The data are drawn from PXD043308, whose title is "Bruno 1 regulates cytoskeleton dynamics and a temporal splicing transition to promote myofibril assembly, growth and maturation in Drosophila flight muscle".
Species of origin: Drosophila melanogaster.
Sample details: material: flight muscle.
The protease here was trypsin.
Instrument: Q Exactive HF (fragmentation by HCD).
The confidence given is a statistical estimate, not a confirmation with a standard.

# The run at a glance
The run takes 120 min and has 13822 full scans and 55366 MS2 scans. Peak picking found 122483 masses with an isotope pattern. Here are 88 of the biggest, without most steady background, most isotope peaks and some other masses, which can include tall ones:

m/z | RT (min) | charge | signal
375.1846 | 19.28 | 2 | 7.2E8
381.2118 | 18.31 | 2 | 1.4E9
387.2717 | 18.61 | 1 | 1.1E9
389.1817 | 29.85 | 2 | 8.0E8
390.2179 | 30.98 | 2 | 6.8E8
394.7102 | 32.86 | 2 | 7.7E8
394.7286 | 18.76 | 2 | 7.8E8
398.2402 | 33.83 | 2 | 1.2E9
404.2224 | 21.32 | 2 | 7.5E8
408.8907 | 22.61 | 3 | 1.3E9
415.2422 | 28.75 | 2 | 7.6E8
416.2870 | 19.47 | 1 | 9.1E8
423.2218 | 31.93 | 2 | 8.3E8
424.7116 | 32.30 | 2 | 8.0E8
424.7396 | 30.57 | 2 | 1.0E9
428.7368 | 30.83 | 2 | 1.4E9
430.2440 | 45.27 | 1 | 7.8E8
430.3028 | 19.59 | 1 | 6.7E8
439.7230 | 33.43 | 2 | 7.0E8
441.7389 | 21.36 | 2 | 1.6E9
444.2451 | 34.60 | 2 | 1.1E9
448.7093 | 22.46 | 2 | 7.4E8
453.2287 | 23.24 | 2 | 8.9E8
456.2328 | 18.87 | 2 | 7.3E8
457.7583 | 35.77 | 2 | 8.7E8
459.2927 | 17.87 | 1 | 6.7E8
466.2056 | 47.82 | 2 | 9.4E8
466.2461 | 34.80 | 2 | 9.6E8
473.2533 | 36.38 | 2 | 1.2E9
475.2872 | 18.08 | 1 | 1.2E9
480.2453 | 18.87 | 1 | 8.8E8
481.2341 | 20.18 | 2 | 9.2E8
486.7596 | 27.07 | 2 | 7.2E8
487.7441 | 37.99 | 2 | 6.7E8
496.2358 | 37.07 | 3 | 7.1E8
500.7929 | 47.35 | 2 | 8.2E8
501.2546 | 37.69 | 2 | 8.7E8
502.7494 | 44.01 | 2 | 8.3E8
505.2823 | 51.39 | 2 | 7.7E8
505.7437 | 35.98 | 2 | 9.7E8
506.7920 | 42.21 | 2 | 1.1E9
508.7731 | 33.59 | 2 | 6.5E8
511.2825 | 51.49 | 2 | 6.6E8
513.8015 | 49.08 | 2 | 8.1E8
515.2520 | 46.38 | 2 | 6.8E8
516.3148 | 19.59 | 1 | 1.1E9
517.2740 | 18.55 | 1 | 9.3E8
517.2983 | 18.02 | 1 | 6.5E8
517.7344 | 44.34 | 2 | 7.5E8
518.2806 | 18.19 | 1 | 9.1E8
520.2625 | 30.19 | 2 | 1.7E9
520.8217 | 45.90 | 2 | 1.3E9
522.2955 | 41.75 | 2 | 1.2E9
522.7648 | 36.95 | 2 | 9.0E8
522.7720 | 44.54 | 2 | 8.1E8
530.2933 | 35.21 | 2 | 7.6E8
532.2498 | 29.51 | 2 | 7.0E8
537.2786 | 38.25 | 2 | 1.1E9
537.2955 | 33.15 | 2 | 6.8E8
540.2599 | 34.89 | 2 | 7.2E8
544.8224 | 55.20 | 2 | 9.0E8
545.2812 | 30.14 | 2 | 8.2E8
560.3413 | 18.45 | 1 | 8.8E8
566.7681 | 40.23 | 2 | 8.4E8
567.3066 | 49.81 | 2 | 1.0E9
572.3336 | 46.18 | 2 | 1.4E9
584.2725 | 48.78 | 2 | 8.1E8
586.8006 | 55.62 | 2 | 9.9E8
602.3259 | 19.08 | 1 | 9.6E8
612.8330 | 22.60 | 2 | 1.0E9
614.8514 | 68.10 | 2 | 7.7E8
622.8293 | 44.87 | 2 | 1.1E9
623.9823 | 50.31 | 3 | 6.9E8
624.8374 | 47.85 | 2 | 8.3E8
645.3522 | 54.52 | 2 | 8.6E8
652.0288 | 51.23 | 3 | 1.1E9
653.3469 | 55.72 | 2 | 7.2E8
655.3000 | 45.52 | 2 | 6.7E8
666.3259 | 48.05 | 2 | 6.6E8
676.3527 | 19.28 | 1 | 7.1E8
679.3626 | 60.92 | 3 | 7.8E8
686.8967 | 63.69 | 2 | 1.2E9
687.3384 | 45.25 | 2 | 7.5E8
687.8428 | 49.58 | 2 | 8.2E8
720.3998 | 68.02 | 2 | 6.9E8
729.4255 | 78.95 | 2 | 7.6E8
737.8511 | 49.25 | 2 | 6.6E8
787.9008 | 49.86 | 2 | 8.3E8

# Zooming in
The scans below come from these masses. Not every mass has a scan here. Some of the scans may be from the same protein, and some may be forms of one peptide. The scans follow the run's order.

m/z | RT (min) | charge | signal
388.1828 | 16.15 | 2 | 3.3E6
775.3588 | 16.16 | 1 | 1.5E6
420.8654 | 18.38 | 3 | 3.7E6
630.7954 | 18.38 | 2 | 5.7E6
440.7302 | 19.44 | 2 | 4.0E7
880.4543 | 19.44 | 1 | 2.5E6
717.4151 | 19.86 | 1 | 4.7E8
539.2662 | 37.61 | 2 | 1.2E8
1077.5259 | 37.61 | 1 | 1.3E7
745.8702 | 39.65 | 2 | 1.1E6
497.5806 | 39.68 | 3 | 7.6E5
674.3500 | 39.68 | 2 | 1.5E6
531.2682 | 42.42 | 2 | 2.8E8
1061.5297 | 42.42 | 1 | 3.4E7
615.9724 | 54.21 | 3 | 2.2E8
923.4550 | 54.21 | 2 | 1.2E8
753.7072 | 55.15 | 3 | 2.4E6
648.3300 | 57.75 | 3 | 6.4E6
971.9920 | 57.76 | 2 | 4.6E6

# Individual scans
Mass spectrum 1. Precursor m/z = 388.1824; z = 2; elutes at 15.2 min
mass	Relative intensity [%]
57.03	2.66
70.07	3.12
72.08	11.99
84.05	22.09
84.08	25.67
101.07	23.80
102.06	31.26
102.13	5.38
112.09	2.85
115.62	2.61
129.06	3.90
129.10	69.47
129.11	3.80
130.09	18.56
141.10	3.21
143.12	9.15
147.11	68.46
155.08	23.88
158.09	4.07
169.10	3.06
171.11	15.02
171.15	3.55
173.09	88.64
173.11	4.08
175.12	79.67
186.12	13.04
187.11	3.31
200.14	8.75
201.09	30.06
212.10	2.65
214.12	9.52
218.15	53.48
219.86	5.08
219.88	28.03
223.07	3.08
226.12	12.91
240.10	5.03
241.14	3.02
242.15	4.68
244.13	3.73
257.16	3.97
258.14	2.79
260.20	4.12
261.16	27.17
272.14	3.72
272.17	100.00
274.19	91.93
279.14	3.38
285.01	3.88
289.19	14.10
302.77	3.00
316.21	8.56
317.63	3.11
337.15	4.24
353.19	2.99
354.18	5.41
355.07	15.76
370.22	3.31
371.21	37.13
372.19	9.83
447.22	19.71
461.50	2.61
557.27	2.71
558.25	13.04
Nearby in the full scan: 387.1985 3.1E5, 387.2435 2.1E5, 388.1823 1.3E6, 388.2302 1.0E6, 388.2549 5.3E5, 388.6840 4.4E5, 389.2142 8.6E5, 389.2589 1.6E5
Peak identities:
ion	m/z
y1 +K	147.11
y2 +N	261.16
y4 +GE	447.22
b2 +AE	201.09
y1-H2O	129.10
y1-NH3	130.09
y2-NH3	244.13
y3-H2O	372.19
y5-H2O	557.27
y5-NH3	558.25
y5-H2O²⁺	279.14
a2	173.09
immonium E-H2O	84.05
immonium K-NH3	84.08
immonium Q	101.07
immonium E	102.06
Leading candidate: AEQGENK [0.95]
Source protein: Tropomyosin-1, isoforms 33/34 (Tm1, P49455)

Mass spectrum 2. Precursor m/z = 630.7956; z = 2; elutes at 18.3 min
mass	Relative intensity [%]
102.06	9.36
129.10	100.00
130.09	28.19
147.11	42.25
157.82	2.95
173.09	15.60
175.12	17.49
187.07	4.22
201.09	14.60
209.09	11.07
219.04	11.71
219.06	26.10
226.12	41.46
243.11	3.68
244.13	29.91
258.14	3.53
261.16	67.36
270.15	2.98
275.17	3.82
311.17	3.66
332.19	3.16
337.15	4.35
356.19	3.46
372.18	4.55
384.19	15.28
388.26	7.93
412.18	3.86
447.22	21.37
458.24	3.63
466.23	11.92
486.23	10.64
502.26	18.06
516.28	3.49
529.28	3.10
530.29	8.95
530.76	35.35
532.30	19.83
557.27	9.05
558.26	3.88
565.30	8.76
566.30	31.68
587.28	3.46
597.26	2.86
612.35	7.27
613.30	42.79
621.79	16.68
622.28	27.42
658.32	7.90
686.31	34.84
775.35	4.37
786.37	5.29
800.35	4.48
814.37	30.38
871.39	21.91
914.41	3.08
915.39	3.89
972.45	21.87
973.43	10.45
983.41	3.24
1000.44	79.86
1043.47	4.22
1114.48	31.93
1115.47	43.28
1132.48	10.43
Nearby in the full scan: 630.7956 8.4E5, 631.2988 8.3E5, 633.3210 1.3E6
Relative to scan 1, the neutral mass is about 485.23 Da heavier. Recurring here: scan 1's b2, y1, y2 and y4.
Peak identities:
ion	m/z
y1 +K	147.11
y2 +N	261.16
y4 +GE	447.22
y7 +AEQ	775.35
y8²⁺ +R	466.23
y9²⁺ +E	530.76
b2 +AE	201.09
b4 +ER	486.23
b5 +A	557.27
b6 +E	686.31
b7 +Q	814.37
b8 +G	871.39
b9 +E	1000.44
b10 +N	1114.48
y1-H2O	129.10
y1-NH3	130.09
y2-NH3	244.13
y3-H2O	372.18
y5-NH3	558.26
y9-NH3	1043.47
b9-NH3	983.41
a2	173.09
a4	458.24
a5	529.28
a6	658.32
a9	972.45
prec-H2O²⁺	621.79
prec-NH3²⁺	622.28
int. GE	187.07
immonium E	102.06
b10 iso1	1115.47
Leading candidate: AEERAEQGENK [0.99]
Source protein: Tropomyosin-1, isoforms 33/34 (Tm1, P49455)

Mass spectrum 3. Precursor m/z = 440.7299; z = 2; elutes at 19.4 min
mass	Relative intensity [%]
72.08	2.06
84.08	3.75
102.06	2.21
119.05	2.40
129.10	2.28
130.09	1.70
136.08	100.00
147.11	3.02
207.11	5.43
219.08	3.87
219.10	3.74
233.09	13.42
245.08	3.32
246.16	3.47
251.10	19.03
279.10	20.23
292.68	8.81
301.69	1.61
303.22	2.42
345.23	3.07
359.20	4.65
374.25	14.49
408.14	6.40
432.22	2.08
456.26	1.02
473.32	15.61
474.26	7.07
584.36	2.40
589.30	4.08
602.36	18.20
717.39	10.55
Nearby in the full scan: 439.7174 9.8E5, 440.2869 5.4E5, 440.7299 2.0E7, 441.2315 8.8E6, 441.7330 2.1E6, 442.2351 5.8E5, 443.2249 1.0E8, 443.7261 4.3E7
Peak identities:
ion	m/z
y1 +K	147.11
y2 +R	303.22
y3 +A	374.25
y4 +V	473.32
y5 +E	602.36
y5²⁺	301.69
y6 +D	717.39
y6²⁺	359.20
b2 +YD	279.10
b3 +E	408.14
y1-H2O	129.10
y1-NH3	130.09
y5-H2O	584.36
y5-H2O²⁺	292.68
a2	251.10
prec-NH3²⁺	432.22
int. DE	245.08
int. EVAR	456.26
immonium V	72.08
immonium K-NH3	84.08
immonium E	102.06
immonium Y	136.08
Leading candidate: YDEVARK [0.99]
Source protein: Tropomyosin-1, isoforms 33/34 (Tm1, P49455)

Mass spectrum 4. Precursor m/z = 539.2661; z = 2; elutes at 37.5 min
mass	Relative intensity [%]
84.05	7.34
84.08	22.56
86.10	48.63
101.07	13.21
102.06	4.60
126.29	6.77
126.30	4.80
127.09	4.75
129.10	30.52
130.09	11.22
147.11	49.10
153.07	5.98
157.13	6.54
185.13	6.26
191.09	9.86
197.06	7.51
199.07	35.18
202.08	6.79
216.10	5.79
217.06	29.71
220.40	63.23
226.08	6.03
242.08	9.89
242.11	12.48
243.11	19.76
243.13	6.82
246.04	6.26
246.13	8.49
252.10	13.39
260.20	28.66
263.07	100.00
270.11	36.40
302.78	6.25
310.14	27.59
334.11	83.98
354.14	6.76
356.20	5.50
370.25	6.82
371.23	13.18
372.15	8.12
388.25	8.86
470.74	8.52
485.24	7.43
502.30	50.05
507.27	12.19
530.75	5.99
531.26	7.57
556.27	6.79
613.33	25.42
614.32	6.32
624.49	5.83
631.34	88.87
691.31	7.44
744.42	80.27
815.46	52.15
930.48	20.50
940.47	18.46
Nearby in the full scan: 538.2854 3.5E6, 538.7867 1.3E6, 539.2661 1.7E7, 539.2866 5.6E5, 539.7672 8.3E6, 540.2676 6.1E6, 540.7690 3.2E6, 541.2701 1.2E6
Peak identities:
ion	m/z
y1 +K	147.11
y2 +L	260.20
y3 +Q	388.25
y4 +N	502.30
y5 +E	631.34
y6 +L	744.42
y7 +A	815.46
y8 +D	930.48
b2 +M(+15.99)D	263.07
b3 +A	334.11
y1-H2O	129.10
y1-NH3	130.09
y3-NH3	371.23
y5-H2O	613.33
b2-CH4SO	199.07
b3-CH4SO	270.11
prec-CH4SO²⁺	507.27
prec-NH3²⁺	530.75
int. AL-CO	157.13
int. AL	185.13
int. NQ	243.11
int. LE	243.13
int. ENQ-H2O	354.14
int. ENQ	372.15
int. LENQ	485.24
immonium E-H2O	84.05
immonium K-NH3	84.08
immonium L/I	86.10
immonium Q	101.07
immonium E	102.06
Leading candidate: M(+15.99)DALENQLK [0.99]
Source protein: Tropomyosin-1, isoforms 33/34 (Tm1, P49455)

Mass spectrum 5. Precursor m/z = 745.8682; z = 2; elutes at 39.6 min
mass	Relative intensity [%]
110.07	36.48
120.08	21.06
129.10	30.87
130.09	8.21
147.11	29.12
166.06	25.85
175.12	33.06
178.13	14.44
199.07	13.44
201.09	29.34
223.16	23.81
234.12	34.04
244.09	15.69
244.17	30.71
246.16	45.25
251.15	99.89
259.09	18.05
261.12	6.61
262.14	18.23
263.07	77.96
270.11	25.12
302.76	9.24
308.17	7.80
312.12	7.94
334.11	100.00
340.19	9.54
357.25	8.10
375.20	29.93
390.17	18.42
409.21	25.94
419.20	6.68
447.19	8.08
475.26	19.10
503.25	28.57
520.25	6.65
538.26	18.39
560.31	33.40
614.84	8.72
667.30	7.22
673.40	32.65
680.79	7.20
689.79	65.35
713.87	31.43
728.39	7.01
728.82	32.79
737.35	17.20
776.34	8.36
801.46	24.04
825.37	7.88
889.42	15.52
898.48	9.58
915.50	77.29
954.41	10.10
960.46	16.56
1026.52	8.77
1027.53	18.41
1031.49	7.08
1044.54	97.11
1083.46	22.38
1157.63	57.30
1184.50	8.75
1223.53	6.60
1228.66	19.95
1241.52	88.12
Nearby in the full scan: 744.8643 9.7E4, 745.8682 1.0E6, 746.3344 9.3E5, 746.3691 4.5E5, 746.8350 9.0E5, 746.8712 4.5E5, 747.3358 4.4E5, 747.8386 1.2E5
Compared with scan 4, the neutral mass is about 413.20 Da heavier. Shared peaks include scan 4's b2 and b3. Shifted by that mass: scan 4's y1 to 560.31 (y4 here), y2 to 673.40 (y5 here), y3 to 801.46 (y6 here), y4 to 915.50 (y7 here), y5 to 1044.54 (y8 here).
Peak identities:
ion	m/z
y1 +R	175.12
y2 +A	246.16
y3 +E	375.20
y4 +K(+57.02)	560.31
y5 +L	673.40
y6 +Q	801.46
y7 +N	915.50
y8 +E	1044.54
y9 +L	1157.63
y10 +A	1228.66
y10²⁺	614.84
b2 +M(+15.99)D	263.07
b3 +A	334.11
b4 +L	447.19
y7-NH3	898.48
y8-H2O	1026.52
y8-NH3	1027.53
b2-CH4SO	199.07
b3-CH4SO	270.11
a4	419.20
prec-CH4SO²⁺	713.87
prec-NH3²⁺	737.35
int. EA	201.09
int. EN	244.09
Leading candidate: M(+15.99)DALENQLK(+57.02)EAR [0.75]
Source protein: Tropomyosin-1, isoforms 33/34 (Tm1, P49455), if the peptide is right

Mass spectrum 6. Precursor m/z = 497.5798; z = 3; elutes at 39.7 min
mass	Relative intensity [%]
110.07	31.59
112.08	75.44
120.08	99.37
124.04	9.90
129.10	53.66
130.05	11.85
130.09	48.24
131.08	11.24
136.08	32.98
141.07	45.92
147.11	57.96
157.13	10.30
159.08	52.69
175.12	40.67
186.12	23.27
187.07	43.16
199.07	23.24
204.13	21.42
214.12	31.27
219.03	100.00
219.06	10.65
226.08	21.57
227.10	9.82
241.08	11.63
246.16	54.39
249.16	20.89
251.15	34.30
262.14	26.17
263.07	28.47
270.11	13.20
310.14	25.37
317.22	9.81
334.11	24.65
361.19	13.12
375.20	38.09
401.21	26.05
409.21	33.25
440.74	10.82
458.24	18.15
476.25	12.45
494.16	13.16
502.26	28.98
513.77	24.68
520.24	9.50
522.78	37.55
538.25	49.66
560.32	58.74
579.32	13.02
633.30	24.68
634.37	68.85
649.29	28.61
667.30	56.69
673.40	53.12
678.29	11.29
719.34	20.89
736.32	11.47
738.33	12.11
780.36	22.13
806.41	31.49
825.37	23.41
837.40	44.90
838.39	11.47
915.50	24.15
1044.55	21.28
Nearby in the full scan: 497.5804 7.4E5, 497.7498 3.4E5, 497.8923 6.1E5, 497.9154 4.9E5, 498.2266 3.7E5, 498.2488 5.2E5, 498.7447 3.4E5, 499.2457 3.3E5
Compared with scan 4, the neutral mass is about 413.20 Da heavier. The peaks in common include scan 4's b2 and b3. Moved by the same mass: scan 4's y1 to 560.32 (y4 here), y2 to 673.40 (y5 here), y4 to 915.50 (y7 here), y5 to 1044.55 (y8 here).
Peak identities:
ion	m/z
y1 +R	175.12
y2 +A	246.16
y3 +E	375.20
y4 +K(+57.02)	560.32
y5 +L	673.40
y7 +NQ	915.50
y8 +E	1044.55
y8²⁺	522.78
y9²⁺ +L	579.32
b2 +M(+15.99)D	263.07
b3 +A	334.11
y8-H2O²⁺	513.77
b2-CH4SO	199.07
b3-CH4SO	270.11
prec-CH4SO³⁺	476.25
Leading candidate: M(+15.99)DALENQLK(+57.02)EAR [0.75]
Source protein: Tropomyosin-1, isoforms 33/34 (Tm1, P49455), if the peptide is right

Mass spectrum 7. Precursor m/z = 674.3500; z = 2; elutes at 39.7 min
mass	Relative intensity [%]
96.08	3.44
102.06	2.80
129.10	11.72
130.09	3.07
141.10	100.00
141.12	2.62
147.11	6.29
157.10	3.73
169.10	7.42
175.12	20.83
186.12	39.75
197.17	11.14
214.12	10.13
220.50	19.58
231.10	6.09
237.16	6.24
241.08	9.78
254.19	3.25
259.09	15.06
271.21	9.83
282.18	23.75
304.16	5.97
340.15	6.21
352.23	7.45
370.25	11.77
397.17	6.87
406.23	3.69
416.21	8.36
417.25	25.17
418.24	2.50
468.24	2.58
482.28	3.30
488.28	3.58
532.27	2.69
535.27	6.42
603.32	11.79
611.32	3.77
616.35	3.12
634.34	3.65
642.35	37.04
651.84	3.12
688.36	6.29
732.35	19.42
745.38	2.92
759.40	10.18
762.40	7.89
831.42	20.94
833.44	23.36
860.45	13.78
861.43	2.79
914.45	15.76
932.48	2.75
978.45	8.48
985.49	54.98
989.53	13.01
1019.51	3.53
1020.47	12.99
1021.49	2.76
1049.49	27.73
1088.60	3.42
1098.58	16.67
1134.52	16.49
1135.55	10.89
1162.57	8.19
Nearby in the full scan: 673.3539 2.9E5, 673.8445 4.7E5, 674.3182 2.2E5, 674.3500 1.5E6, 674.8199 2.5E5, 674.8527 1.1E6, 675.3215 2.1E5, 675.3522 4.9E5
Peak identities:
ion	m/z
y1 +R	175.12
y2 +E	304.16
y3 +L	417.25
y4 +D	532.27
y5 +A	603.32
y6 +E	732.35
y7 +V	831.42
y7²⁺	416.21
y8 +M(+15.99)	978.45
y9 +A	1049.49
y10 +L	1162.57
b3 +K(+57.02)LA	370.25
b5 +M(+15.99)V	616.35
b6 +E	745.38
y8-CH4SO	914.45
y9-CH4SO	985.49
y10-CH4SO	1098.58
b2-NH3	282.18
b3-H2O	352.23
a2	271.21
prec-CH4SO²⁺	642.35
immonium E	102.06
Leading candidate: K(+57.02)LAM(+15.99)VEADLER [0.80]; or (+57.02)-KLAM(+15.99)VEADLER [0.05]
These differ only in where the modification sits.
Source protein: Tropomyosin-1, isoforms 33/34 (Tm1, P49455)

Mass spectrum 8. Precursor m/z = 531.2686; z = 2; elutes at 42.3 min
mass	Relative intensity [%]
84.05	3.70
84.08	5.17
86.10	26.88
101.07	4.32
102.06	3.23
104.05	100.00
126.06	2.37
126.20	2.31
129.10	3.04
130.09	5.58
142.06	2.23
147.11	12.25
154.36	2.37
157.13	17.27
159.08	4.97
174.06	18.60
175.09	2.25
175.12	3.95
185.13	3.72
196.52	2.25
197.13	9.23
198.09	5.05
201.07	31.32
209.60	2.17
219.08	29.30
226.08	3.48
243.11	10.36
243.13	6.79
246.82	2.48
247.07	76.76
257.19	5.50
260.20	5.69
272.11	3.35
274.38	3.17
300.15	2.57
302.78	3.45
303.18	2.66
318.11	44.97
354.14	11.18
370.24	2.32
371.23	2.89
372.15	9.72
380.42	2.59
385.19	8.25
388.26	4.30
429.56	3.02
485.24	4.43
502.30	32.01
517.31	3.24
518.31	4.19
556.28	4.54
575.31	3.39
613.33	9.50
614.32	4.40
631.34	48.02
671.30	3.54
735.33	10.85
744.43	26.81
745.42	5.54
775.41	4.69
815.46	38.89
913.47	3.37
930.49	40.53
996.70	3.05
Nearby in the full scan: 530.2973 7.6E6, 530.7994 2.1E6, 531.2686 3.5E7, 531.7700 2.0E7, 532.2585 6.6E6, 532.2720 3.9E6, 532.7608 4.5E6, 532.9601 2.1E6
Against scan 4, this peptide measures about 16.00 Da lighter. Recurring here: scan 4's y1, y2, y3, y4, y5, y6, y7 and y8. Moved by the same mass: that scan's b2 to 247.07, b3 to 318.11.
Peak identities:
ion	m/z
y1 +K	147.11
y2 +L	260.20
y3 +Q	388.26
y4 +N	502.30
y5 +E	631.34
y6 +L	744.43
y7 +A	815.46
y8 +D	930.49
b2 +MD	247.07
b3 +A	318.11
y1-H2O	129.10
y1-NH3	130.09
y3-H2O	370.24
y3-NH3	371.23
y5-H2O	613.33
y5-NH3	614.32
y8-NH3	913.47
a2	219.08
int. AL-CO	157.13
int. AL	185.13
int. NQ	243.11
int. LE	243.13
int. DAL	300.15
int. ENQ-H2O	354.14
int. ENQ	372.15
int. LENQ	485.24
immonium E-H2O	84.05
immonium K-NH3	84.08
immonium L/I	86.10
immonium Q	101.07
immonium E	102.06
immonium M	104.05
Leading candidate: MDALENQLK [0.99]
Source protein: Tropomyosin-1, isoforms 33/34 (Tm1, P49455)

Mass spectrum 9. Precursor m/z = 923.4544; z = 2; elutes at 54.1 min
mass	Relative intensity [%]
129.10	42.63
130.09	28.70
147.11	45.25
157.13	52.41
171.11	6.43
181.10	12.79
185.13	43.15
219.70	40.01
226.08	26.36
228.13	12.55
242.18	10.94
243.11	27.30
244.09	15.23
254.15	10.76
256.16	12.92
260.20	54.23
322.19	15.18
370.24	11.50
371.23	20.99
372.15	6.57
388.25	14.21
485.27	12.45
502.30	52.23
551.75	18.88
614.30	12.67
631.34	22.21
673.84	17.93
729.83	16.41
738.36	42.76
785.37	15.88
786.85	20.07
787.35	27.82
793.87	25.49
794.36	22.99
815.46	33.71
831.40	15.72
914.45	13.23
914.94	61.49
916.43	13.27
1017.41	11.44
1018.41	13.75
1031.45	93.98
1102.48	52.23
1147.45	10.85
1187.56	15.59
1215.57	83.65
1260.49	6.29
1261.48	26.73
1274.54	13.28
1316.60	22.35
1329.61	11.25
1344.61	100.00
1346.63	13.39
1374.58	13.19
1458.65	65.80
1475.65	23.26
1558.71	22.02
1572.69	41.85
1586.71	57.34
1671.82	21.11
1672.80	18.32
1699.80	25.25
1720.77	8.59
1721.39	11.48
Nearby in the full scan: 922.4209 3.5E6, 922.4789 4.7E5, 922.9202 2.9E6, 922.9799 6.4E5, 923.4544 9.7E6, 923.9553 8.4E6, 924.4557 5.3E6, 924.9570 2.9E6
Relative to scan 8, the neutral mass is about 784.37 Da heavier. The peaks in common include that scan's y1, y2, y3, y4, y5 and y7. Shifted by that mass: that scan's b2 to 1031.45 (b9 here), b3 to 1102.48 (b10 here).
Peak identities:
ion	m/z
y1 +K	147.11
y2 +L	260.20
y3 +Q	388.25
y4 +N	502.30
y5 +E	631.34
y7 +AL	815.46
y11²⁺	673.84
y12²⁺ +E	738.36
y14²⁺ +AD	831.40
b2 +AL	185.13
b3 +A	256.16
b8	916.43
b9 +D	1031.45
b10 +A	1102.48
b10²⁺	551.75
b11 +L	1215.57
b12 +E	1344.61
b13 +N	1458.65
b13²⁺	729.83
b14 +Q	1586.71
b14²⁺	793.87
b15 +L	1699.80
y1-H2O	129.10
y1-NH3	130.09
y2-H2O	242.18
y3-H2O	370.24
y3-NH3	371.23
y4-NH3	485.27
a2	157.13
a11	1187.56
a14	1558.71
prec-H2O²⁺	914.45
prec-NH3²⁺	914.94
int. EN-H2O	226.08
int. NQ	243.11
int. EN	244.09
int. ENQ	372.15
Leading candidate: ALADEERMDALENQLK [0.99]
Source protein: Tropomyosin-1, isoforms 33/34 (Tm1, P49455)

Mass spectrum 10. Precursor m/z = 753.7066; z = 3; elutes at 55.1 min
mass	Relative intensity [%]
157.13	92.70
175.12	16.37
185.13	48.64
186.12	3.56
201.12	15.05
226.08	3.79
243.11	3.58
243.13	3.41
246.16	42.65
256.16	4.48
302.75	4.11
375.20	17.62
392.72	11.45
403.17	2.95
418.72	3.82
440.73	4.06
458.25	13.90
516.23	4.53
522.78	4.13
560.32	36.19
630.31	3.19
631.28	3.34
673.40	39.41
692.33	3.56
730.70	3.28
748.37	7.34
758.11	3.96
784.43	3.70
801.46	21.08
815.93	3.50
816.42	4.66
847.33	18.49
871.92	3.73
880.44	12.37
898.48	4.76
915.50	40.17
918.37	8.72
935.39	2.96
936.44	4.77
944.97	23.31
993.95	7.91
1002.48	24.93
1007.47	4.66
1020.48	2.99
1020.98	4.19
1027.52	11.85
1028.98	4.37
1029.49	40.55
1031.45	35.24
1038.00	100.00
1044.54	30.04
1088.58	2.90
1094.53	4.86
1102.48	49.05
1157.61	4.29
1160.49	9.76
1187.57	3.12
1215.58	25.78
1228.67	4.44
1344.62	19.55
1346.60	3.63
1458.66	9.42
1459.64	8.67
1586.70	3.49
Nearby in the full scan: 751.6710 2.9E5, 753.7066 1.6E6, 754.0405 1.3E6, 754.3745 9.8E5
Relative to scan 9, this peptide measures about 413.20 Da heavier. Recurring here: scan 9's b2, b3, b9, b10, b11, b12, b13 and b14. Shifted by that mass: scan 9's y1 to 560.32 (y4 here), y2 to 673.40 (y5 here), y3 to 801.46 (y6 here), y4 to 915.50 (y7 here), y5 to 1044.54 (y8 here).
Peak identities:
ion	m/z
y1 +R	175.12
y2 +A	246.16
y3 +E	375.20
y4 +K(+57.02)	560.32
y5 +L	673.40
y6 +Q	801.46
y7 +N	915.50
y7²⁺	458.25
y8 +E	1044.54
y8²⁺	522.78
y9 +L	1157.61
y10 +A	1228.67
y13²⁺ +RMD	815.93
y14²⁺ +E	880.44
y15²⁺ +E	944.97
y16²⁺ +D	1002.48
y17²⁺ +A	1038.00
y17³⁺	692.33
y18²⁺ +L	1094.53
b2 +AL	185.13
b3 +A	256.16
b9	1031.45
b9²⁺	516.23
b10 +A	1102.48
b11 +L	1215.58
b12 +E	1344.62
b13 +N	1458.66
b14 +Q	1586.70
b17²⁺ +LK(+57.02)E	1007.47
y6-NH3	784.43
y6-NH3²⁺	392.72
y7-NH3	898.48
y8-NH3	1027.52
y14-NH3²⁺	871.92
y15-NH3²⁺	936.44
y16-NH3²⁺	993.95
y17-H2O²⁺	1028.98
y17-NH3²⁺	1029.49
a2	157.13
a11	1187.57
int. NQ	243.11
int. LE	243.13
Leading candidate: ALADEERMDALENQLK(+57.02)EAR [0.90]
Source protein: Tropomyosin-1, isoforms 33/34 (Tm1, P49455)

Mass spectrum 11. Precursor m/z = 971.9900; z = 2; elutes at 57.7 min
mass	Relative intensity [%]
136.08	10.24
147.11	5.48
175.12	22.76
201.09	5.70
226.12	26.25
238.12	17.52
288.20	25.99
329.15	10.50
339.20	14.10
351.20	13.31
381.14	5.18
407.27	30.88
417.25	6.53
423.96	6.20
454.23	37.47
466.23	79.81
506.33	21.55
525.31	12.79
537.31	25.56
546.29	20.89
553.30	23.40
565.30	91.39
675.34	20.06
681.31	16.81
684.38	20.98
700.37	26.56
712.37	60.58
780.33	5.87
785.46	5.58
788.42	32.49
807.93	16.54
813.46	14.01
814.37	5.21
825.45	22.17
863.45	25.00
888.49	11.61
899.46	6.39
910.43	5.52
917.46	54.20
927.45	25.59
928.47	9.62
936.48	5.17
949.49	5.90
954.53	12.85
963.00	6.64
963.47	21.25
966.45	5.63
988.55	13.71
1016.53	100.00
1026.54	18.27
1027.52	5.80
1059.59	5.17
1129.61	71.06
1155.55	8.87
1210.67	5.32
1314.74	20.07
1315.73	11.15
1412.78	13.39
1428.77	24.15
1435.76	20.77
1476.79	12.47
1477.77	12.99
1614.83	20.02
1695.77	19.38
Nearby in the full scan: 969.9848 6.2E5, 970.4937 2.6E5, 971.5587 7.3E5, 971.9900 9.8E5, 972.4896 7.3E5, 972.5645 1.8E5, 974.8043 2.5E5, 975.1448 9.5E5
Against scan 1, the neutral mass is about 1167.62 Da heavier. The peaks in common include that scan's b2. Shifted by that mass: that scan's y1 to 1314.74 (y10 here), y2 to 1428.77 (y11 here), y4 to 1614.83 (y13 here).
Peak identities:
ion	m/z
y1 +R	175.12
y2 +L	288.20
y3 +E	417.25
y4 +E	546.29
y5 +E	675.34
y6 +L	788.42
y7 +E	917.46
y8 +V	1016.53
y9 +I	1129.61
y10 +K(+57.02)	1314.74
y11 +N	1428.77
y13 +GE	1614.83
y13²⁺	807.93
y15²⁺ +EQ	936.48
b2 +AE	201.09
b3 +Q	329.15
b7	814.37
b8 +I	927.45
b9 +V	1026.54
b10 +E	1155.55
y7-H2O	899.46
y14-NH3²⁺	863.45
b8-NH3	910.43
prec-H2O²⁺	963.00
prec-NH3²⁺	963.47
Leading candidate: AEQGENK(+57.02)IVELEEELR [0.90]
Source protein: Tropomyosin-1, isoforms 33/34 (Tm1, P49455)

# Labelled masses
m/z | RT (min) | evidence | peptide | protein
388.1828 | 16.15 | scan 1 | AEQGENK | Tm1
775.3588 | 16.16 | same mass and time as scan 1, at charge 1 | AEQGENK | Tm1
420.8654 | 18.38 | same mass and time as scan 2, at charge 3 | AEERAEQGENK | Tm1
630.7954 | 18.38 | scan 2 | AEERAEQGENK | Tm1
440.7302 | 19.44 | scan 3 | YDEVARK | Tm1
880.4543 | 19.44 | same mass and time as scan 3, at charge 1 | YDEVARK | Tm1
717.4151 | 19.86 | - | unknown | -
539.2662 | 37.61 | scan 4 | M(+15.99)DALENQLK | Tm1
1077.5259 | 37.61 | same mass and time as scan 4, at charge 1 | M(+15.99)DALENQLK | Tm1
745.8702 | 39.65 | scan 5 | M(+15.99)DALENQLK(+57.02)EAR (uncertain) | Tm1, if the peptide is right
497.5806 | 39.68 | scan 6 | M(+15.99)DALENQLK(+57.02)EAR (uncertain) | Tm1, if the peptide is right
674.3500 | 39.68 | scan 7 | K(+57.02)LAM(+15.99)VEADLER (site uncertain) | Tm1
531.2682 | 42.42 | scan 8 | MDALENQLK | Tm1
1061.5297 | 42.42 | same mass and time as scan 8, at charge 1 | MDALENQLK | Tm1
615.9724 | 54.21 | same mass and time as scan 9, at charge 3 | ALADEERMDALENQLK | Tm1
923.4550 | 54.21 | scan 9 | ALADEERMDALENQLK | Tm1
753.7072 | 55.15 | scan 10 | ALADEERMDALENQLK(+57.02)EAR | Tm1
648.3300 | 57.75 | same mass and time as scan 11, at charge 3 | AEQGENK(+57.02)IVELEEELR | Tm1
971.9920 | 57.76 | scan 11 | AEQGENK(+57.02)IVELEEELR | Tm1

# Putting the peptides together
- Scans 1, 2, 3, 4, 7, 8, 9, 10 and 11: 8 peptides of Tropomyosin-1, isoforms 33/34 (Tm1, P49455). These scans cover residues 134-152 and 162-198 of its 518 residues. Scans 5 and 6 may belong here too.